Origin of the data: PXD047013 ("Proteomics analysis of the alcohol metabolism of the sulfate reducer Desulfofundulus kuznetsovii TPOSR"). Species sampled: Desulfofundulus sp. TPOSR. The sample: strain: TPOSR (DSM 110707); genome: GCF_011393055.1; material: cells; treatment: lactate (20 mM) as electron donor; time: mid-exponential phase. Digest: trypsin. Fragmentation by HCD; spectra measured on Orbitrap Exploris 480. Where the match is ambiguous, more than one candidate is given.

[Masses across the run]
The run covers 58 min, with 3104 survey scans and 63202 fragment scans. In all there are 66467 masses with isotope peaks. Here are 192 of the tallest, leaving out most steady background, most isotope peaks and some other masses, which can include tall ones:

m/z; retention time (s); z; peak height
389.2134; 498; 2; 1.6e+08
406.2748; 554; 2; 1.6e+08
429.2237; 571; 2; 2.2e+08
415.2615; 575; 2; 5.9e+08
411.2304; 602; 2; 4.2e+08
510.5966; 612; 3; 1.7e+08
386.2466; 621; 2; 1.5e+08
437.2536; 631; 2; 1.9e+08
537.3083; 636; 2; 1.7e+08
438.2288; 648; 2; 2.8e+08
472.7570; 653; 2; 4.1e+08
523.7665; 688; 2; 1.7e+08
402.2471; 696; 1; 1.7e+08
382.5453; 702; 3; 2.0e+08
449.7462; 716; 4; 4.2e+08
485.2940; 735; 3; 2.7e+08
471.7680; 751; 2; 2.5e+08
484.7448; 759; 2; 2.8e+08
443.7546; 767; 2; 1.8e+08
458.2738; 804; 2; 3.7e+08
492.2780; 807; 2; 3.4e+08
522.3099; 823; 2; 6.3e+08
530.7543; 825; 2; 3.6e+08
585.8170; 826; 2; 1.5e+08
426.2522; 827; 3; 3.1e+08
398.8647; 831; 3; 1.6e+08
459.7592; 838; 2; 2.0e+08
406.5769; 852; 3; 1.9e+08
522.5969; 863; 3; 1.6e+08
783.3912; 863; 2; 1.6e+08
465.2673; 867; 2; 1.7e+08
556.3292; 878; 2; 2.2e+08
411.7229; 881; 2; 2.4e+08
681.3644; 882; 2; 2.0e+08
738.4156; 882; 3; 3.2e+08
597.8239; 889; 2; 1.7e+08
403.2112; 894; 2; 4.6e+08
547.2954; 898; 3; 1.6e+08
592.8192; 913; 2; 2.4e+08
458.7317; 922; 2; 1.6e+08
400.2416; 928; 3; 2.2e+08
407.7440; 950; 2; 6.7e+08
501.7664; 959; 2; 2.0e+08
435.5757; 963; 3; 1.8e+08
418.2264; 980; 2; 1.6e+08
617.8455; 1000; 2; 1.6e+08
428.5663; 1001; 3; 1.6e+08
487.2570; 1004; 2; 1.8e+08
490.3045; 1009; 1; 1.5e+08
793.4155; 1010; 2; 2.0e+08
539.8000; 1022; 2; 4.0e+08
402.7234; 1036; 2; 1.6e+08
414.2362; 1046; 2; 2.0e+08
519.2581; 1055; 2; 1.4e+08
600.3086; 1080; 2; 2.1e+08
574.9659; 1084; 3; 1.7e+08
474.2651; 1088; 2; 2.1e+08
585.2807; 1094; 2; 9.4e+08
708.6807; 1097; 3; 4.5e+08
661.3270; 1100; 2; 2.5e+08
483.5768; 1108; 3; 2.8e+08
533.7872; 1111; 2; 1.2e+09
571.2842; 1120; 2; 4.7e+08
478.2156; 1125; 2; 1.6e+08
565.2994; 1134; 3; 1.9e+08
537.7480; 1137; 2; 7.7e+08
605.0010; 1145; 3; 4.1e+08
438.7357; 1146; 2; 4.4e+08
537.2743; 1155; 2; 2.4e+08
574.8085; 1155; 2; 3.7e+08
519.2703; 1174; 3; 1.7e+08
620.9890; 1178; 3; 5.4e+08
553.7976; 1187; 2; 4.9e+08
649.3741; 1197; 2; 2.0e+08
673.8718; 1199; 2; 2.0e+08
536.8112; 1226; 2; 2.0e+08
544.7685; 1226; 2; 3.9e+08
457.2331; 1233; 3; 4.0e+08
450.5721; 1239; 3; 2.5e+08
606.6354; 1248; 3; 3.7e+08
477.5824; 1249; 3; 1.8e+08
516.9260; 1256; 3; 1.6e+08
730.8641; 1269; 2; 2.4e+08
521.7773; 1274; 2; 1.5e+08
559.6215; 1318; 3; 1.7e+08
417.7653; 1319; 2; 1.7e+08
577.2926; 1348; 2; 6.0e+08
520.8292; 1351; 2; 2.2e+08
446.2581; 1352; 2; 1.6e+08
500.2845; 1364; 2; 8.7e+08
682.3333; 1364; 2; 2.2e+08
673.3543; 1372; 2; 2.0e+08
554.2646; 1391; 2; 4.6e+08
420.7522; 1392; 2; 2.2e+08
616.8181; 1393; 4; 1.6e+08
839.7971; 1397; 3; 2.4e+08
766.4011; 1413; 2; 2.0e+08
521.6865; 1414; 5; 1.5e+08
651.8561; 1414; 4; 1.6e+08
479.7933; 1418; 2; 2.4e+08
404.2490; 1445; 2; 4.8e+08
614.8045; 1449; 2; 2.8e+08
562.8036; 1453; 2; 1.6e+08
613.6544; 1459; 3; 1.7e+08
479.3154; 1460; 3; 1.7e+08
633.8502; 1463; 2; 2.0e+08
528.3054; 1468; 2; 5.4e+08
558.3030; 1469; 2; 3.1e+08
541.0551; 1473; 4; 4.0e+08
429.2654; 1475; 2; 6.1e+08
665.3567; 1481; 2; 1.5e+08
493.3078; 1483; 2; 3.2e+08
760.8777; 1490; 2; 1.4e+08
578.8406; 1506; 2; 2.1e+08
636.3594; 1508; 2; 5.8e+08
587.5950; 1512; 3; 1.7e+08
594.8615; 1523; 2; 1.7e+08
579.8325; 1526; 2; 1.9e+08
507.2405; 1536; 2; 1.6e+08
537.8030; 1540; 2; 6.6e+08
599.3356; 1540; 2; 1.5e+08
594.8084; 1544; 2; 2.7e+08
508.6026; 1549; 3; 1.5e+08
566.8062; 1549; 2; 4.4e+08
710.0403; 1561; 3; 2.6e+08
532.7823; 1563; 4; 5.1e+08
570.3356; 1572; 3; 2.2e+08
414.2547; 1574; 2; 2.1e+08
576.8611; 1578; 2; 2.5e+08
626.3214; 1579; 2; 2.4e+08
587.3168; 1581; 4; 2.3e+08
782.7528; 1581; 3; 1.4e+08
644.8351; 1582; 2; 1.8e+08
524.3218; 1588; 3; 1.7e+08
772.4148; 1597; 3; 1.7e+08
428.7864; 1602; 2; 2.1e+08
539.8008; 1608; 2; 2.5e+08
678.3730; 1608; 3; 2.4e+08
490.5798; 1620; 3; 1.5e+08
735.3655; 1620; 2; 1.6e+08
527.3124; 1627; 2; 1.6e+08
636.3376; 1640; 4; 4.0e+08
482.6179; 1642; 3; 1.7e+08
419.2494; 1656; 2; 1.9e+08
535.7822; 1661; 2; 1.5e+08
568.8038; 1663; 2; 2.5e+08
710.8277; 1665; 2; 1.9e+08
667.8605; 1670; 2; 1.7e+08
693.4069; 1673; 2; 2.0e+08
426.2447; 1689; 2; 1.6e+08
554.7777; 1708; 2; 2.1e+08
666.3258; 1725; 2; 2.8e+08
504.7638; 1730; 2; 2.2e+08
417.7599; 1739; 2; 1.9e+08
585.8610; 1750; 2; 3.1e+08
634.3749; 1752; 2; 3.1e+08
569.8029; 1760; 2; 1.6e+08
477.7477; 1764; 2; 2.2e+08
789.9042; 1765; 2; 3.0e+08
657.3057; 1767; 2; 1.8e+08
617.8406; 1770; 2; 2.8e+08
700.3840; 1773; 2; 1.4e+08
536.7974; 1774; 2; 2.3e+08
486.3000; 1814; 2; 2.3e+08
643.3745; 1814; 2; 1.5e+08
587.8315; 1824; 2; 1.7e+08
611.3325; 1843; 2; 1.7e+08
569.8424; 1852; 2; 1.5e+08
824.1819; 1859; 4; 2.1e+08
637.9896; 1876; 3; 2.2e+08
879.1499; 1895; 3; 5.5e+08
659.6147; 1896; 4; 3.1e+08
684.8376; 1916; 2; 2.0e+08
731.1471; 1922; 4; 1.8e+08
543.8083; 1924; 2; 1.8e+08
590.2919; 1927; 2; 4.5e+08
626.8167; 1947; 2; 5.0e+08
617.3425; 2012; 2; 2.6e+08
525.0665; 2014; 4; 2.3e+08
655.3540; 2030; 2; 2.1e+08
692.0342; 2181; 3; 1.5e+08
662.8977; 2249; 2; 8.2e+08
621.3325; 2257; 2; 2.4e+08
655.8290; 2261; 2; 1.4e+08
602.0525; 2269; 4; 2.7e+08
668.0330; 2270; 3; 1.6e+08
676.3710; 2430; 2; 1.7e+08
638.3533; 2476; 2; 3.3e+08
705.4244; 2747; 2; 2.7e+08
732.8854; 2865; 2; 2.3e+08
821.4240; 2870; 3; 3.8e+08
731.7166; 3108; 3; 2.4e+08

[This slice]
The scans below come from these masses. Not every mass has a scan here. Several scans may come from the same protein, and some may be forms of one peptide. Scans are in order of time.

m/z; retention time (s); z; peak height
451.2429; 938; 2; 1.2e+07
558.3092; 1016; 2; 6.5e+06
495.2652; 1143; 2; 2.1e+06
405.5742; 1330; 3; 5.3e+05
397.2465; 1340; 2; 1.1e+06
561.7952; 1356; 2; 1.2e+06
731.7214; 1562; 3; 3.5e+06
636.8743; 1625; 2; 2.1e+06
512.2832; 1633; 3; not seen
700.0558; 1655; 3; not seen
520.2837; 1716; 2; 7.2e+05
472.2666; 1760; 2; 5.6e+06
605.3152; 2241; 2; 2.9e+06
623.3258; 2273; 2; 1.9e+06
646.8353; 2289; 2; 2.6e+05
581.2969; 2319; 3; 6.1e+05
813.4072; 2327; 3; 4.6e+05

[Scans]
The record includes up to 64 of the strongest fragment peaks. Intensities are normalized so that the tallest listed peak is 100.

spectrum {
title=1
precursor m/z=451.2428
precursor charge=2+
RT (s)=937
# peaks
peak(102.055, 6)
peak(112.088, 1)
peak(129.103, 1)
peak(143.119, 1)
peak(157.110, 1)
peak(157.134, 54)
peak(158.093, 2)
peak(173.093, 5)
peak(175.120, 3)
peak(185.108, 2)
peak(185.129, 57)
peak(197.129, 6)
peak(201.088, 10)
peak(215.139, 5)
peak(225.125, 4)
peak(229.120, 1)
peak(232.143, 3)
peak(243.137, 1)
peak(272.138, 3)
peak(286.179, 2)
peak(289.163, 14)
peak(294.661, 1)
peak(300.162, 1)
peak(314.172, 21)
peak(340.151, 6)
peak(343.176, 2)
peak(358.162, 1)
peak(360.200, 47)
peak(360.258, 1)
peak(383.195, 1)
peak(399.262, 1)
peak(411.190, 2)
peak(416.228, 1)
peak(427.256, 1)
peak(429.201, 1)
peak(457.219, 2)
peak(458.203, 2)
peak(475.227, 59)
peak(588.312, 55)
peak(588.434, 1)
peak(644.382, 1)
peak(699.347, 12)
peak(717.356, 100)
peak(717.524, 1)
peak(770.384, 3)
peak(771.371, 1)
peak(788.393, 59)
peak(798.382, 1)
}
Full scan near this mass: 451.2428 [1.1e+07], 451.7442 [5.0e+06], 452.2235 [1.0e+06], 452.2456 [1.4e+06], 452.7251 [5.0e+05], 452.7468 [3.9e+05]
Candidates: {"LAELDAGGR": "high"}
Peak assignments: y7 = 717.356; y8 = 788.393; y5 = 475.227; b2 = 185.129; y6 = 588.312; a2 = 157.134; y4 = 360.200; b3 = 314.172; y3 = 289.163; y7-H2O = 699.347; internal AE = 201.088; imm E = 102.055; internal ELD-H2O = 340.151; internal EL-CO = 215.139; internal AE-CO = 173.093; internal EL-H2O = 225.125; y1 = 175.120; y2 = 232.143; y3-NH3 = 272.138; y8-H2O = 770.384; y1-NH3 = 158.093; y4-NH3 = 343.176; y5-NH3 = 458.203; a3 = 286.179; y5-H2O = 457.219; internal EL = 243.137; y1-H2O = 157.110; y6^2 = 294.661; b4 = 427.256; internal AELD = 429.201; y8-NH3 = 771.371; imm R-NH3 = 112.088; a4 = 399.262; internal ELD = 358.162; internal LD = 229.120

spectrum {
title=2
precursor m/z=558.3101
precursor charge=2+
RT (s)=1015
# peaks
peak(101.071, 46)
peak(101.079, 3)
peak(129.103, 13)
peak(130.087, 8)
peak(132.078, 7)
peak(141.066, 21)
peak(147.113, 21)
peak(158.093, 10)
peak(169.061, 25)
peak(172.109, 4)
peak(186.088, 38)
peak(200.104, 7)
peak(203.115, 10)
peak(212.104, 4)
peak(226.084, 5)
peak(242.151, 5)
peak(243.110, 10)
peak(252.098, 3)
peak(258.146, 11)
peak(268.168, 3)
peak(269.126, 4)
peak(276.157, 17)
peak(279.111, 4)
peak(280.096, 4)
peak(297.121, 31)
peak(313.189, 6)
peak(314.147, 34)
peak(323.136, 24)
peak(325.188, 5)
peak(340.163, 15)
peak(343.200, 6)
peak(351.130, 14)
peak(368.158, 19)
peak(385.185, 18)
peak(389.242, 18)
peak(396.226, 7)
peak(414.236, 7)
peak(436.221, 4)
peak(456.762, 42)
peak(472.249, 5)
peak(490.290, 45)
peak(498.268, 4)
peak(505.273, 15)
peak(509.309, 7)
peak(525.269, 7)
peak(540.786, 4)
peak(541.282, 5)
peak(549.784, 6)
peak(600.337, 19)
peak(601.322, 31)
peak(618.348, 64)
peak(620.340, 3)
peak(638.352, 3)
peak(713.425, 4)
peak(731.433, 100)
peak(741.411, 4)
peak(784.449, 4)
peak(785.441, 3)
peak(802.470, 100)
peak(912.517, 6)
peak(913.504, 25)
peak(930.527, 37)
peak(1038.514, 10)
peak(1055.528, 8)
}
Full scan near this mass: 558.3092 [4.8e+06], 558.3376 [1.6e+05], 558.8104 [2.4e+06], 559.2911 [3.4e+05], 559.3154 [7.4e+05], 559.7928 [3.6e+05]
Candidates: {"ANQAIQTLEK": "medium", "ANQALQTLEK": "very low"}
Peak assignments (first sequence): y6 = 731.433; y7 = 802.470; y5 = 618.348; imm Q = 101.071; y4 = 490.290; y8-H2O^2 = 456.762; b2 = 186.088; y8 = 930.527; b3 = 314.147; b3-NH3 = 297.121; y5-NH3 = 601.322; y8-NH3 = 913.504; b2-NH3 = 169.061; y1 = 147.113; y5-H2O = 600.337; b4-NH3 = 368.158; y3 = 389.242; b4 = 385.185; y2 = 276.157; y1-H2O = 129.103; y2-H2O = 258.146; internal NQ = 243.110; a2 = 158.093; y1-NH3 = 130.087; internal QA = 200.104; internal AIQT = 414.236; internal QAI = 313.189; internal IQT = 343.200; y8-H2O = 912.517; internal IQT-H2O = 325.188; internal IQ = 242.151; y6-H2O = 713.425; b5 = 498.268; internal QA-CO = 172.109; y7-NH3 = 785.441

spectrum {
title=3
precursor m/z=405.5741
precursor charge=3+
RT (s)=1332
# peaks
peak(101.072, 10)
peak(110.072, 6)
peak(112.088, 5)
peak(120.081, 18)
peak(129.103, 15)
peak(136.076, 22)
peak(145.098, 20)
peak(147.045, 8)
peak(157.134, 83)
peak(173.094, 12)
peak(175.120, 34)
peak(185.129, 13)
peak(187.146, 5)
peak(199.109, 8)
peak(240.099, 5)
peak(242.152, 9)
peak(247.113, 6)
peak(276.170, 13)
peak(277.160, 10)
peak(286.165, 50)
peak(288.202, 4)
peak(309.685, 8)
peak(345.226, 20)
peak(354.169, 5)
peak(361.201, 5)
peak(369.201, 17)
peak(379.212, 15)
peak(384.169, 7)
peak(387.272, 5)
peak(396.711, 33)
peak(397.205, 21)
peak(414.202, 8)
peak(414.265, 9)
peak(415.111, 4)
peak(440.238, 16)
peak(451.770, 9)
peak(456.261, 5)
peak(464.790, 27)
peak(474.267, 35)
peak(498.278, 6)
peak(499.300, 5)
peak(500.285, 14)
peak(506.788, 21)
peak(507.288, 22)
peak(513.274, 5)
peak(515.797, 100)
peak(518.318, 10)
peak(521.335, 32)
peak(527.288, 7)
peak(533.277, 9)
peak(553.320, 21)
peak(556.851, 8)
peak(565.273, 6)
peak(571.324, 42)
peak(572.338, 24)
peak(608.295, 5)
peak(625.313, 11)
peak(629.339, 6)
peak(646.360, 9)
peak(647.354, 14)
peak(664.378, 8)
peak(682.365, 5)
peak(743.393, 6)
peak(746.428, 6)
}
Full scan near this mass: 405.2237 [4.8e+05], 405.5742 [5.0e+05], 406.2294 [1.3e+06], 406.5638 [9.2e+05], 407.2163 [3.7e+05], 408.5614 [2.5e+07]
Candidates: {"AIQRVEMVLR": "high"}
Peak assignments: y8^2 = 515.797; a2 = 157.134; y1 = 175.120; y9^2 = 572.338; y8-NH3^2 = 507.288; y8-H2O^2 = 506.788; y5 = 647.354; b2 = 185.129; b5-NH3^2 = 276.170; imm Q = 101.072; y4 = 518.318; y7^2 = 451.770; y5-H2O = 629.339; y6 = 746.428; y3 = 387.272; imm R-NH3 = 112.088; y2 = 288.202

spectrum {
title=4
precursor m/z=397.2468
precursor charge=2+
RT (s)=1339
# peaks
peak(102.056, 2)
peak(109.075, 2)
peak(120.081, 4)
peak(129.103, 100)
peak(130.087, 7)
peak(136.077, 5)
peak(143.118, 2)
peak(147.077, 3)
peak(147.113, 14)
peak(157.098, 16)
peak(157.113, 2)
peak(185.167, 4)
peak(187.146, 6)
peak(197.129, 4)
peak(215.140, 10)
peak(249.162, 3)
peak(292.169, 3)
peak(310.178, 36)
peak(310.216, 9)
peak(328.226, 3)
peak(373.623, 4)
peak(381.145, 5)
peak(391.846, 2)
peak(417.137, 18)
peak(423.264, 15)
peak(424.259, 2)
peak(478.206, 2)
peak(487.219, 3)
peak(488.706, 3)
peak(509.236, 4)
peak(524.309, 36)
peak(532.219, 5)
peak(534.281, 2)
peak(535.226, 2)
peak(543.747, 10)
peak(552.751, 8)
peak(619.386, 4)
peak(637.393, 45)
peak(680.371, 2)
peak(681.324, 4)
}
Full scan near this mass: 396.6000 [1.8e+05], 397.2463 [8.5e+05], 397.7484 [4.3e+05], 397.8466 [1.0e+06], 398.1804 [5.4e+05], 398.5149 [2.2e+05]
Candidates: {"GVITIYK": "high"}
Peak assignments: a2 = 129.103; y5 = 637.393; y4 = 524.309; y2 = 310.178; b2 = 157.098; y3 = 423.264; y1 = 147.113; internal IT = 215.140; internal ITI-H2O = 310.216; y1-NH3 = 130.087; internal IT-CO = 187.146; imm Y = 136.077; internal IT-H2O = 197.129; y5-H2O = 619.386; internal ITI = 328.226

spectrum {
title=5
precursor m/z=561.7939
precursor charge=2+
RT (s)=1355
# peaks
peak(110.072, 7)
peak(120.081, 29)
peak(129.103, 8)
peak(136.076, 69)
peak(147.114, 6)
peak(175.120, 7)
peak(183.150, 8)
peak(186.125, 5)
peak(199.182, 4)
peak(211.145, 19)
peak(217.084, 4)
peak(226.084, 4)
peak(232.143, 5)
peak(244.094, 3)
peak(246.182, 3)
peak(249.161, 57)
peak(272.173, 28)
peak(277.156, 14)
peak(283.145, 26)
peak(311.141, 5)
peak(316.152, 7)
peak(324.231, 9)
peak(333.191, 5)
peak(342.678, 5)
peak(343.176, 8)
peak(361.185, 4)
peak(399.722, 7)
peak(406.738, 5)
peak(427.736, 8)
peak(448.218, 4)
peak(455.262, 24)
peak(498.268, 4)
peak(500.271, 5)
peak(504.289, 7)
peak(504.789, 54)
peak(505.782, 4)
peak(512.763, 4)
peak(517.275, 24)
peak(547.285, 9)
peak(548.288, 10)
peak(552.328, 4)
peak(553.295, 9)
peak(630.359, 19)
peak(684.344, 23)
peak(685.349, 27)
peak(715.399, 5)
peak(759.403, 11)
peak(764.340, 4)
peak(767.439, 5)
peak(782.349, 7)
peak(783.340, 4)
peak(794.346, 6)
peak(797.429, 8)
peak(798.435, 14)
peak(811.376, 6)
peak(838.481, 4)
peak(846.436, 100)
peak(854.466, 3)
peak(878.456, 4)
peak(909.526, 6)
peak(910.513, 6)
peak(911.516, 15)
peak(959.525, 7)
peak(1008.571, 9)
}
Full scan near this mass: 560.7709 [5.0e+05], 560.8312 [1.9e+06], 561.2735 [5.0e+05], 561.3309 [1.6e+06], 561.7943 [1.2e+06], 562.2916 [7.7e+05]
Candidates: {"YISELGVEGR": "high"}
Peak assignments: y8 = 846.436; imm Y = 136.076; a2 = 249.161; y5 = 517.275; y6 = 630.359; b2 = 277.156; y7 = 759.403; y3-H2O = 343.176; y1 = 175.120; y9 = 959.525; y2 = 232.143; y3 = 361.185

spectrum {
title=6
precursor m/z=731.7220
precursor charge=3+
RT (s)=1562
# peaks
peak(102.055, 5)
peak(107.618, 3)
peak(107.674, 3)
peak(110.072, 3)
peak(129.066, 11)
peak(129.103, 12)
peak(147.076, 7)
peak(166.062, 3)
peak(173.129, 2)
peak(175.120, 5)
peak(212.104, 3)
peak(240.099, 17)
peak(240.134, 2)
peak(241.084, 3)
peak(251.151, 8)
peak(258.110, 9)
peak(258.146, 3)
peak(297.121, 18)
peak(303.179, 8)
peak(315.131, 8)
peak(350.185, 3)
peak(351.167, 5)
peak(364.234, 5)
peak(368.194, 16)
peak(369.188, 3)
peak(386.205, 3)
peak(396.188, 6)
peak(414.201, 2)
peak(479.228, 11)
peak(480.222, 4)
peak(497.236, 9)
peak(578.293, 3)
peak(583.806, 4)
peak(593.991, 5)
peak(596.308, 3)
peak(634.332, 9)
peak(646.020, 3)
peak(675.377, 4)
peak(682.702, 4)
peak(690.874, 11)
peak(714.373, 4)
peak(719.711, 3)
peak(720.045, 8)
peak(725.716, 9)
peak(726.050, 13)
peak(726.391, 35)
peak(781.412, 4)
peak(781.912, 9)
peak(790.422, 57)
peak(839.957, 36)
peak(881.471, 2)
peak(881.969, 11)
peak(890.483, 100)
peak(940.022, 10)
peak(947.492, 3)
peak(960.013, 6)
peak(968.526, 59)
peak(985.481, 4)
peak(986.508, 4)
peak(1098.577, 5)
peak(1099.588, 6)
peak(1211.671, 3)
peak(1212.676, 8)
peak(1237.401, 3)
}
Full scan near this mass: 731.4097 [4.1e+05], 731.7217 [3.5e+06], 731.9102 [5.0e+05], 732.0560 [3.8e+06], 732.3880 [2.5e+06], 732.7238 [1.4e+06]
Candidates: {"EQGVTVQALTHEVVRNEQR": "high"}
Peak assignments: y15^2 = 890.483; y17^2 = 968.526; y13^2 = 790.422; y14^2 = 839.957; y12^2 = 726.391; b3-H2O = 297.121; b2-H2O = 240.099; precursor-NH3^3 = 726.050; y15-NH3^2 = 881.969; y11^2 = 690.874; y16^2 = 940.022; b5-H2O = 497.236; y13-NH3^2 = 781.912; y10^2 = 634.332; precursor-H2O^3 = 725.716; b2 = 258.110; y2 = 303.179; b3 = 315.131; y17-NH3^2 = 960.013; b4-H2O = 396.188; a1 = 102.055; y1 = 175.120; y13-H2O^2 = 781.412; y9^2 = 583.806; b2-NH3 = 241.084; a4 = 386.205; internal GVT = 258.146; b6-H2O = 596.308; imm H = 110.072; y17^3 = 646.020; b16^2 = 881.471; internal GVT-H2O = 240.134; b4 = 414.201

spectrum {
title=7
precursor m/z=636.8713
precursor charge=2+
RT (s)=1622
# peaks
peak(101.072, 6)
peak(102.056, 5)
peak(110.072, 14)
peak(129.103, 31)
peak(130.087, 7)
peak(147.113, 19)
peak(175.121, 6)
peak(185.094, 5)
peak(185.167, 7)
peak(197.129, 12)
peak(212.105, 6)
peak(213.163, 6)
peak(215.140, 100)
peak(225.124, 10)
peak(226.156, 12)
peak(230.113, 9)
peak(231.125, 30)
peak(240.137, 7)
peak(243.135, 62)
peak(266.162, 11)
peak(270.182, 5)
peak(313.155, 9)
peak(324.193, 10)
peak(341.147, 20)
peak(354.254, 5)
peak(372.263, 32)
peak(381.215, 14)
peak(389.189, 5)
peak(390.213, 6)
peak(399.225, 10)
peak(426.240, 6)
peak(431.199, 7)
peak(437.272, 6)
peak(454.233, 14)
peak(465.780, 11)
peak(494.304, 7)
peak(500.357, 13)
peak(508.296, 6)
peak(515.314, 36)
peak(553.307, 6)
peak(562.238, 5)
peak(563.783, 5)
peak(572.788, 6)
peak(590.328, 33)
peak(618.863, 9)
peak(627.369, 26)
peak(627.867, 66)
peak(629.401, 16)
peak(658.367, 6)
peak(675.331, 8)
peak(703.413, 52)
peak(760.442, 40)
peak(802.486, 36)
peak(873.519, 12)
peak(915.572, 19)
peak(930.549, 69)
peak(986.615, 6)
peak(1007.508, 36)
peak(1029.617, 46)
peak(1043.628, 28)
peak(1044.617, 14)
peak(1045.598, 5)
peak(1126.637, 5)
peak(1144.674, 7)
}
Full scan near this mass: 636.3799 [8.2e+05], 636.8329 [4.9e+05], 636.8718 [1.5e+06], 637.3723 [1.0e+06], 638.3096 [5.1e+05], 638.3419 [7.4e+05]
Candidates: {"QTGALVISISQR": "high"}
Peak assignments: precursor-H2O^2 = 627.867; y6 = 703.413; y7 = 802.486; y5 = 590.328; y10 = 1043.628; b4-NH3 = 341.147; y8 = 915.572; b5-NH3 = 454.233; b2 = 230.113; y11 = 1144.674; b2-H2O = 212.105; y3 = 390.213; y9 = 986.615; b6-NH3 = 553.307; a1 = 101.072; y1 = 175.121

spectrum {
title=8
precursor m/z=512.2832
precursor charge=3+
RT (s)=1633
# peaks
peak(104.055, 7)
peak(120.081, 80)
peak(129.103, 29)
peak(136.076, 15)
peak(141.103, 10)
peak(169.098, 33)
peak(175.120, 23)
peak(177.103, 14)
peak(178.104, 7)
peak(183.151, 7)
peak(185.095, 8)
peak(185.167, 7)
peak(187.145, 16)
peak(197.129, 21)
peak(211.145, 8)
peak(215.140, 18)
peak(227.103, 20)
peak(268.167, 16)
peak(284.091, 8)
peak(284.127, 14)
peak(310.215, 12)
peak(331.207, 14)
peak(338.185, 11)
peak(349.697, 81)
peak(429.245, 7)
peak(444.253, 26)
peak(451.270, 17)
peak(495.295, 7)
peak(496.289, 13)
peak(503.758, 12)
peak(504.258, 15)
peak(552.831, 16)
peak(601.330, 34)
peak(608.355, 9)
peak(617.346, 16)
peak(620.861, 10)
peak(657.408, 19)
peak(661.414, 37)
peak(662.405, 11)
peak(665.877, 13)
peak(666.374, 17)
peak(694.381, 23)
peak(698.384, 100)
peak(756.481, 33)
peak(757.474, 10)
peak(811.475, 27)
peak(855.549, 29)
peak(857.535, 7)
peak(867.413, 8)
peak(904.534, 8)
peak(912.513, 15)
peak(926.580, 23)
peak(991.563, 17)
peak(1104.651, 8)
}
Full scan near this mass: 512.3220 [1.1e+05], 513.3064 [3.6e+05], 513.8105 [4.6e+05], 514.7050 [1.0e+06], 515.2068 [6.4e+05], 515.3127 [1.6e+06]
Candidates: {"FGPEISDKPIIYR": "high"}
Peak assignments: imm F = 120.081; y5 = 661.414; y7-NH3^2 = 444.253; y12^2 = 694.381; y1 = 175.120; y11^2 M+1 = 666.374; y8 = 991.563; y3 = 451.270; y9^2 = 552.831; y10^2 = 617.346; imm Y = 136.076; internal GPE = 284.127; a2 = 177.103; y5^2 = 331.207; y11^2 = 665.877; y8^2 = 496.289; y2 = 338.185; y7 = 904.534; y9 = 1104.651

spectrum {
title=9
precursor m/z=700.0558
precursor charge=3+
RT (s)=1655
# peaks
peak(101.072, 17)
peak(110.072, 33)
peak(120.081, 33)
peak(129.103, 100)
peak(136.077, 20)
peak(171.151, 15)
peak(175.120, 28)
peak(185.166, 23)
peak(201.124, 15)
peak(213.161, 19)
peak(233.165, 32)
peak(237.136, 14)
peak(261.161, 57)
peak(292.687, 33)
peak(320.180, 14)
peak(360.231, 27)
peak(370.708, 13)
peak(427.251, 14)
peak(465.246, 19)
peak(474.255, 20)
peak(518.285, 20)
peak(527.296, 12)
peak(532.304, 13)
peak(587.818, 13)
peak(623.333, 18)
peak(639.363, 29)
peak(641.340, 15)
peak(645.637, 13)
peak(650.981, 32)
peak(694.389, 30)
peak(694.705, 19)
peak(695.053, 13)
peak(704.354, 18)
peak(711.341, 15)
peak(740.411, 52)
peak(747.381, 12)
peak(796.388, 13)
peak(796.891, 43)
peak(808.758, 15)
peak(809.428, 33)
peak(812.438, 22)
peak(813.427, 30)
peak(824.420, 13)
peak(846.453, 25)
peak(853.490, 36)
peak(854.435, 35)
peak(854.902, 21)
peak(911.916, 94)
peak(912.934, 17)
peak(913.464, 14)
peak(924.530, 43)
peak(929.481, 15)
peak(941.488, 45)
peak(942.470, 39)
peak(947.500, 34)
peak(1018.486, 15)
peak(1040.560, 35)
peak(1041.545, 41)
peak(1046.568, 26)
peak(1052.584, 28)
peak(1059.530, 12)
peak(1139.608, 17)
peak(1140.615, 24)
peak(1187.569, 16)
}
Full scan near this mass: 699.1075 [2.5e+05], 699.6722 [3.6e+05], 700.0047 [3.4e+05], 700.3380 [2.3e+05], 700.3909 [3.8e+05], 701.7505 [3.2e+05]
Candidates: {"YLREQGVTVQALTHEVVR": "high"}
Peak assignments: y6 = 740.411; y8 = 924.530; y7 = 853.490; b15-H2O^2 = 854.435; b8 = 947.500; imm H = 110.072; precursor-NH3^3 = 694.389; y5 = 639.363; y1 = 175.120; y9 = 1052.584; b9 = 1046.568; b7 = 846.453; y9-NH3^2 = 518.285; imm Y = 136.077; b8^2 = 474.255; b8-H2O^2 = 465.246; b11^2 = 623.333; imm Q = 101.072; b8-H2O = 929.481; y5^2 = 320.180; y7^2 = 427.251; y6^2 = 370.708; b10^2 = 587.818; internal LREQ = 527.296; b6 = 747.381

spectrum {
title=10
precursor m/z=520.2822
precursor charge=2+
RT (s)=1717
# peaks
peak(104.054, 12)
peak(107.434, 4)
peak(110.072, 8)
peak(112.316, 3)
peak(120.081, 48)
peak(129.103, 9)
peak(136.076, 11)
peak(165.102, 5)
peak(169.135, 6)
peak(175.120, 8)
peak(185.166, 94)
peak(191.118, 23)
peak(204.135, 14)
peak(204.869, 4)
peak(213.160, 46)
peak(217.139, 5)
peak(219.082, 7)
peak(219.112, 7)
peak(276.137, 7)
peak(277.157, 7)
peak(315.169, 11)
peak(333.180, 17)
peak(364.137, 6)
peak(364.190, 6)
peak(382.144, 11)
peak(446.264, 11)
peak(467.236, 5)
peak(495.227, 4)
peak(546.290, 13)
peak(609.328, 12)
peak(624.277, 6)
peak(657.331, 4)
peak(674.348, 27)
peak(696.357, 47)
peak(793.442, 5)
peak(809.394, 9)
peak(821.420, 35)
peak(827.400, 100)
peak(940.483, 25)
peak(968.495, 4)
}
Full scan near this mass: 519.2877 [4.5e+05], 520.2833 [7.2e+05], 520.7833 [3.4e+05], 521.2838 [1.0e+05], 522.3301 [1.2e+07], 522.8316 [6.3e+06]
Candidates: {"VLMSYLEGK": "high"}
Peak assignments: y7 = 827.400; a2 = 185.166; y6 = 696.357; b2 = 213.160; y8 = 940.483; y3 = 333.180; y2 = 204.135; imm M = 104.054; y5 = 609.328; y3-H2O = 315.169; y4 = 446.264; internal MSY = 382.144; imm Y = 136.076; y1-H2O = 129.103; y7-H2O = 809.394; internal MS = 219.082; internal YL = 277.157; internal MSY-H2O = 364.137; internal SYL = 364.190; internal LMSY = 495.227

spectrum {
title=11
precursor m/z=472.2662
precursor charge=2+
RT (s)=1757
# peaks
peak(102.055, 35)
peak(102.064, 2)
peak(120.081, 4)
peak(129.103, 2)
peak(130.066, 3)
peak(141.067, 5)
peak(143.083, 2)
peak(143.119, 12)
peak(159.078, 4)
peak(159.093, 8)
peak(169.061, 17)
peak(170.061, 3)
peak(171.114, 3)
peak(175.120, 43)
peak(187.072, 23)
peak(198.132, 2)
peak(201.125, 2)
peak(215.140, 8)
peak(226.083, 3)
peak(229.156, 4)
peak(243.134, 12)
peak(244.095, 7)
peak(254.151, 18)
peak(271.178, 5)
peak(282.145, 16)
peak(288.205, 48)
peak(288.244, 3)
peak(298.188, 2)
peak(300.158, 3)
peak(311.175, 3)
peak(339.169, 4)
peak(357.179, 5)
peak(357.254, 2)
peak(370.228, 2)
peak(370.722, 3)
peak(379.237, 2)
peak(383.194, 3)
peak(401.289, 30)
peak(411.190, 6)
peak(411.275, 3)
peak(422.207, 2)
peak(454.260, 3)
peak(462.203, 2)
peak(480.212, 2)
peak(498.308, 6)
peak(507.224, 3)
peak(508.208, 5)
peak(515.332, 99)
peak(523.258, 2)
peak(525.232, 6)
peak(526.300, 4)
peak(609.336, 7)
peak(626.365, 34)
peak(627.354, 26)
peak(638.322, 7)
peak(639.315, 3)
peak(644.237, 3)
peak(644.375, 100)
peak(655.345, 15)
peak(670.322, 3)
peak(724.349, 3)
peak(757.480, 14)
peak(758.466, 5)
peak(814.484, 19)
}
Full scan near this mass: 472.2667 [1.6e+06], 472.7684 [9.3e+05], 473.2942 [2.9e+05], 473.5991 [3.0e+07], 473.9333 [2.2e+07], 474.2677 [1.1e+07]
Candidates: {"EGLENILR": "high"}
Peak assignments: y5 = 644.375; y4 = 515.332; y2 = 288.205; y1 = 175.120; a1 = 102.055; y5-H2O = 626.365; y3 = 401.289; y5-NH3 = 627.354; b2 = 187.072; y7 = 814.484; b2-H2O = 169.061; b3-H2O = 282.145; internal LE = 243.134; internal GL-CO = 143.119; internal LE-CO = 215.140; b6-H2O = 638.322; internal EN = 244.095; b5-H2O = 525.232; b4-H2O = 411.190; y4-NH3 = 498.308; internal LEN = 357.179; y2-NH3 = 271.178; internal LEN-H2O = 339.169; a2 = 159.078; y6-NH3^2 = 370.722; internal GL = 171.114; internal EN-H2O = 226.083; b3 = 300.158; y6-H2O^2 = 370.228; y6^2 = 379.237

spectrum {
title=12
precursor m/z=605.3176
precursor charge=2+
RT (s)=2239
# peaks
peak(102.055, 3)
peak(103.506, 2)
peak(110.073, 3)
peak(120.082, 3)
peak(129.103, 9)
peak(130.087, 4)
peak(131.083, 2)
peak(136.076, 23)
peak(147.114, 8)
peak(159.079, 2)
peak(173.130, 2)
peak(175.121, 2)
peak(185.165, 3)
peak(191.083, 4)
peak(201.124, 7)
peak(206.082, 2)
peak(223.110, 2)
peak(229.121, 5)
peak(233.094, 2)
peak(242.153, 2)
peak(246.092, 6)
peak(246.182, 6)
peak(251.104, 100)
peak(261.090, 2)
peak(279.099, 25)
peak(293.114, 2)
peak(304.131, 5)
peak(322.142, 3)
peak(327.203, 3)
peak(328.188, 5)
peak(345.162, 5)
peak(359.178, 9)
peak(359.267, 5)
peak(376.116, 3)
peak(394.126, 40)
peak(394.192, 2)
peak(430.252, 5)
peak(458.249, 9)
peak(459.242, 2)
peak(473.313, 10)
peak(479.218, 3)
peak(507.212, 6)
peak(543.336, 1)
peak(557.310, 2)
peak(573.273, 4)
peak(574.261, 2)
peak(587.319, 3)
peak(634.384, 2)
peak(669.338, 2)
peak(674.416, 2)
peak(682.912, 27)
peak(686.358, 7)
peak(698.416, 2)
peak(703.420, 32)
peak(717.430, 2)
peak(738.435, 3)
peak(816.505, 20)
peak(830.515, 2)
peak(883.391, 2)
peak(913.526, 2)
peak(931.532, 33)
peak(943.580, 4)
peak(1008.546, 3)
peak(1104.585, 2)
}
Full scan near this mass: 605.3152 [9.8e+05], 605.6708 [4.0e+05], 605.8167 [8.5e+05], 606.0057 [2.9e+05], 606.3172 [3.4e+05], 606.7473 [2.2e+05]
Candidates: {"DYDLVMNIVK": "high"}
Peak assignments: a2 = 251.104; b3 = 394.126; y8 = 931.532; y6 = 703.420; b2 = 279.099; imm Y = 136.076; y7 = 816.505; y4 = 473.313; y1-H2O = 129.103; internal LVMN = 458.249; internal MNI = 359.178; y1 = 147.114; internal DL-CO = 201.124; b4 = 507.212; internal MN = 246.092; y2 = 246.182; y3 = 359.267; internal VMN = 345.162; internal DLV = 328.188; internal DL = 229.121; y1-NH3 = 130.087; internal NIV = 327.203; b3-H2O = 376.116; a4 = 479.218; y8-H2O = 913.526; b2-H2O = 261.090

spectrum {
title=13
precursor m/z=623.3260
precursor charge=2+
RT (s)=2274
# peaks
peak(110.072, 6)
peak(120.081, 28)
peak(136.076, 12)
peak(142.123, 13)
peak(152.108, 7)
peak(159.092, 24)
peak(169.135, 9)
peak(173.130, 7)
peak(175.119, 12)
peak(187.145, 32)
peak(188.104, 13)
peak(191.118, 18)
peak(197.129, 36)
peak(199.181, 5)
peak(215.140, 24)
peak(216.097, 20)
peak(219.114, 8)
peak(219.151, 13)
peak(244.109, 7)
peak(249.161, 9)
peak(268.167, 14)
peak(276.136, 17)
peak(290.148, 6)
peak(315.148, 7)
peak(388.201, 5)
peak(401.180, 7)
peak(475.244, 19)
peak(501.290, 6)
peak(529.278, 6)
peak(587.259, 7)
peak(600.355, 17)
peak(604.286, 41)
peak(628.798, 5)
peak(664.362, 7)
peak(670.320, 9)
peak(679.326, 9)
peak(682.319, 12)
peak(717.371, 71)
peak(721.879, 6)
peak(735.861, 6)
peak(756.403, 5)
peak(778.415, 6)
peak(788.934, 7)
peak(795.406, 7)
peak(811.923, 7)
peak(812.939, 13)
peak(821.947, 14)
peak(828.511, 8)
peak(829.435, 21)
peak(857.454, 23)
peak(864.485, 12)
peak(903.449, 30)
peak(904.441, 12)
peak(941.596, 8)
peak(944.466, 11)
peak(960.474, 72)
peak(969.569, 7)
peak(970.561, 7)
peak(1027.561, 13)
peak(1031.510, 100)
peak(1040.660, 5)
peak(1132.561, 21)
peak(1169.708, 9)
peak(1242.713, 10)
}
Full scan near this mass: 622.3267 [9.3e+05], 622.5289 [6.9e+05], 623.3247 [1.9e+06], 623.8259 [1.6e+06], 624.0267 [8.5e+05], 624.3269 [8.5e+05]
Candidates: {"LTAGWLENWR": "high"}
Peak assignments: y8 = 1031.510; y7 = 960.474; y5 = 717.371; y4 = 604.286; b2-H2O = 197.129; a2 = 187.145; y6 = 903.449; b2 = 215.140; imm W = 159.092; y9 = 1132.561; y3 = 475.244; b3-H2O = 268.167; y1 = 175.119; y4-NH3 = 587.259; internal AGW = 315.148; internal GW = 244.109; b5 = 529.278

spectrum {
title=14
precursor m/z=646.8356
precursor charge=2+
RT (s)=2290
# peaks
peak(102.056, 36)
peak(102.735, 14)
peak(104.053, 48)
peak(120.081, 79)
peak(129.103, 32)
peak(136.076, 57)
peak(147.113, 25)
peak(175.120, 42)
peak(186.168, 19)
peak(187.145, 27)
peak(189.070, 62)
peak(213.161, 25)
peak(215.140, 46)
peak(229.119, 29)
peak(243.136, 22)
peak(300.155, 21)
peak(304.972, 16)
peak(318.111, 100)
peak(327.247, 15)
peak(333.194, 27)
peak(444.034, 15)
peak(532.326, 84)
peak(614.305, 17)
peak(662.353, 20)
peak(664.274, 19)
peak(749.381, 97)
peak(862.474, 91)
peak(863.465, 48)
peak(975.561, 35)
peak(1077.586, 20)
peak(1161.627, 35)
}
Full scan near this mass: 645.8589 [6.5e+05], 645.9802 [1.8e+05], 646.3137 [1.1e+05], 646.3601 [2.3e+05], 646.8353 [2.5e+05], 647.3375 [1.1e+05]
Candidates: {"MGEILSSLEWK": "high"}
Peak assignments: b3 = 318.111; y6 = 749.381; y7 = 862.474; b2 = 189.070; imm M = 104.053; internal EI-CO = 215.140; imm E = 102.056; y10 = 1161.627; y8 = 975.561; y1-H2O = 129.103; y2 = 333.194; y1 = 147.113; internal EI = 243.136; internal GEI = 300.155; y5 = 662.353

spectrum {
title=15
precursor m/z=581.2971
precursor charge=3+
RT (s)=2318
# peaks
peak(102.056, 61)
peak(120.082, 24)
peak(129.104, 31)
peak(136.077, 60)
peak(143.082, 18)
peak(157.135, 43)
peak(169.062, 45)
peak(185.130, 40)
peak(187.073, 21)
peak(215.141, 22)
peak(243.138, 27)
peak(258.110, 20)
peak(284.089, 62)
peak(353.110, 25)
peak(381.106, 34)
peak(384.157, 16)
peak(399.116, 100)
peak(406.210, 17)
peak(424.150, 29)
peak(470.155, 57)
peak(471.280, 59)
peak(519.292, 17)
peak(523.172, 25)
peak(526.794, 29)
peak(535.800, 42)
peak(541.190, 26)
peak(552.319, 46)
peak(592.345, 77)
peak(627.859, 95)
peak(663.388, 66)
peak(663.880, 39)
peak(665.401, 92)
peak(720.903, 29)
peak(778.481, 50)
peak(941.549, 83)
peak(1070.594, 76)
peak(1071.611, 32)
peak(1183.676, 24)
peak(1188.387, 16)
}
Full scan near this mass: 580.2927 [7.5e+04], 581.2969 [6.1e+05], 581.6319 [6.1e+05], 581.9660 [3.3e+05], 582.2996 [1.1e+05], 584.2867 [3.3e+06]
Candidates: {"EGDDAALEYLINKYK": "high"}
Peak assignments: b4-H2O = 399.116; y10^2 = 627.859; y5 = 665.401; y7 = 941.549; y9^2 = 592.345; y8 = 1070.594; y11^2 = 663.388; b3-H2O = 284.089; a1 = 102.056; imm Y = 136.077; y7^2 = 471.280; b5-H2O = 470.155; y6 = 778.481; y4 = 552.319; b2-H2O = 169.062; internal AL-CO = 157.135; y8^2 = 535.800; internal AL = 185.130; y1-H2O = 129.104; y12^2 = 720.903; y8-H2O^2 = 526.794; internal LE = 243.138; b6-H2O = 541.190; y9 = 1183.676; internal LE-CO = 215.141; b2 = 187.073; internal DAA = 258.110; internal AA = 143.082; internal NKY = 406.210; internal INKY = 519.292

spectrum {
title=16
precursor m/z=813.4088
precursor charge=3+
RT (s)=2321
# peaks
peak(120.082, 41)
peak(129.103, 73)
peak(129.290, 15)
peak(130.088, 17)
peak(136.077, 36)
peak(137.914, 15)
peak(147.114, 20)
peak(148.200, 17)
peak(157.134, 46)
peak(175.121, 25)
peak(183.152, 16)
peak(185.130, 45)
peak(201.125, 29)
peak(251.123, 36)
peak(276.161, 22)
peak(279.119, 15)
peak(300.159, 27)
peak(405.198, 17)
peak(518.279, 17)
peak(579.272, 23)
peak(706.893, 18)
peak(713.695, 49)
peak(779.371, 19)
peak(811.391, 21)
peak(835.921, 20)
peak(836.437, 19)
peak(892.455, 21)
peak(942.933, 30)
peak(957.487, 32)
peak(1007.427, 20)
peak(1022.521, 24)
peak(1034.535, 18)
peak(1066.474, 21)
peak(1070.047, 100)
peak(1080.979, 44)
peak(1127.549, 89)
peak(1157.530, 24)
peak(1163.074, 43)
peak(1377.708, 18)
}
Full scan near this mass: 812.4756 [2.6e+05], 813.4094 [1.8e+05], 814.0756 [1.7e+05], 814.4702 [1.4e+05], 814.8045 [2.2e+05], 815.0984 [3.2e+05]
Candidates: {"IADPEELIISREEFYDIEEK": "fairly high"}
Peak assignments: y17^2 = 1070.047; y18^2 = 1127.549; y1-H2O = 129.103; y17^3 = 713.695; a2 = 157.134; b2 = 185.130; y19^2 = 1163.074; imm F = 120.082; imm Y = 136.077; internal IS = 201.125; b3 = 300.159; y2 = 276.161; y14^2 = 892.455; y13^2 = 835.921; y1 = 147.114; y12^2 = 779.371; y4 = 518.279; y1-NH3 = 130.088; y3 = 405.198

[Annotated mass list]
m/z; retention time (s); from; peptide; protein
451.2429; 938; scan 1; LAELDAGGR; DUF1638 domain-containing protein (A0A1M6GPN2)
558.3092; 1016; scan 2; ANQAIQTLEK (I or L uncertain); disA
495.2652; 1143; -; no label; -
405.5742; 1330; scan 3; AIQRVEMVLR; disA
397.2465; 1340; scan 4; GVITIYK; disA
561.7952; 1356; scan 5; YISELGVEGR; disA
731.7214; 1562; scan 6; EQGVTVQALTHEVVRNEQR; 4Fe-4S dicluster domain-containing protein (A0A1M6K6D8)
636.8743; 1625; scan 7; QTGALVISISQR; disA
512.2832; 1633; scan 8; FGPEISDKPIIYR; 4Fe-4S dicluster domain-containing protein (A0A1M6K6D8)
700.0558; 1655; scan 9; YLREQGVTVQALTHEVVR; 4Fe-4S dicluster domain-containing protein (A0A1M6K6D8)
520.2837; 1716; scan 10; VLMSYLEGK; RNA polymerase, sigma 30 subunit, SigH (A0A1M6G3L6)
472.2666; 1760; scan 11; EGLENILR; disA
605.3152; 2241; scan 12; DYDLVMNIVK; 4Fe-4S dicluster domain-containing protein (A0A1M6K6D8)
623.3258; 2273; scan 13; LTAGWLENWR; DUF1638 domain-containing protein (A0A1M6GPN2)
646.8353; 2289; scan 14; MGEILSSLEWK; RNA polymerase, sigma 30 subunit, SigH (A0A1M6G3L6)
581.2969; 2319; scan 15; EGDDAALEYLINKYK; RNA polymerase, sigma 30 subunit, SigH (A0A1M6G3L6)
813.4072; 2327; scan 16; IADPEELIISREEFYDIEEK; RNA polymerase, sigma 30 subunit, SigH (A0A1M6G3L6)

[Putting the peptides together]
- Scans 1 and 13: 2 peptides of DUF1638 domain-containing protein (SAMN02745219_01781, A0A1M6GPN2, Desulfofundulus thermosubterraneus). These scans cover residues 94-102 and 106-115 of its 188 residues.
- Scans 2, 3, 4, 5, 7 and 11: 6 peptides of DNA integrity scanning protein DisA (disA, A0A1M6MKQ6, Desulfofundulus thermosubterraneus). These scans cover residues 20-27, 111-122, 124-130, 147-156, 185-194 and 202-211 of its 351 residues.
- Scans 6, 8, 9 and 12: 4 peptides of 4Fe-4S dicluster domain-containing protein (SAMN02745219_02793, A0A1M6K6D8, Desulfofundulus thermosubterraneus). These scans cover residues 10-22, 26-35 and 61-82 of its 133 residues.
- Scans 10, 14, 15 and 16: 4 peptides of RNA polymerase, sigma 30 subunit, SigH (SAMN02745219_01614, A0A1M6G3L6, Desulfofundulus thermosubterraneus). These scans cover residues 27-41 and 139-178 of its 214 residues.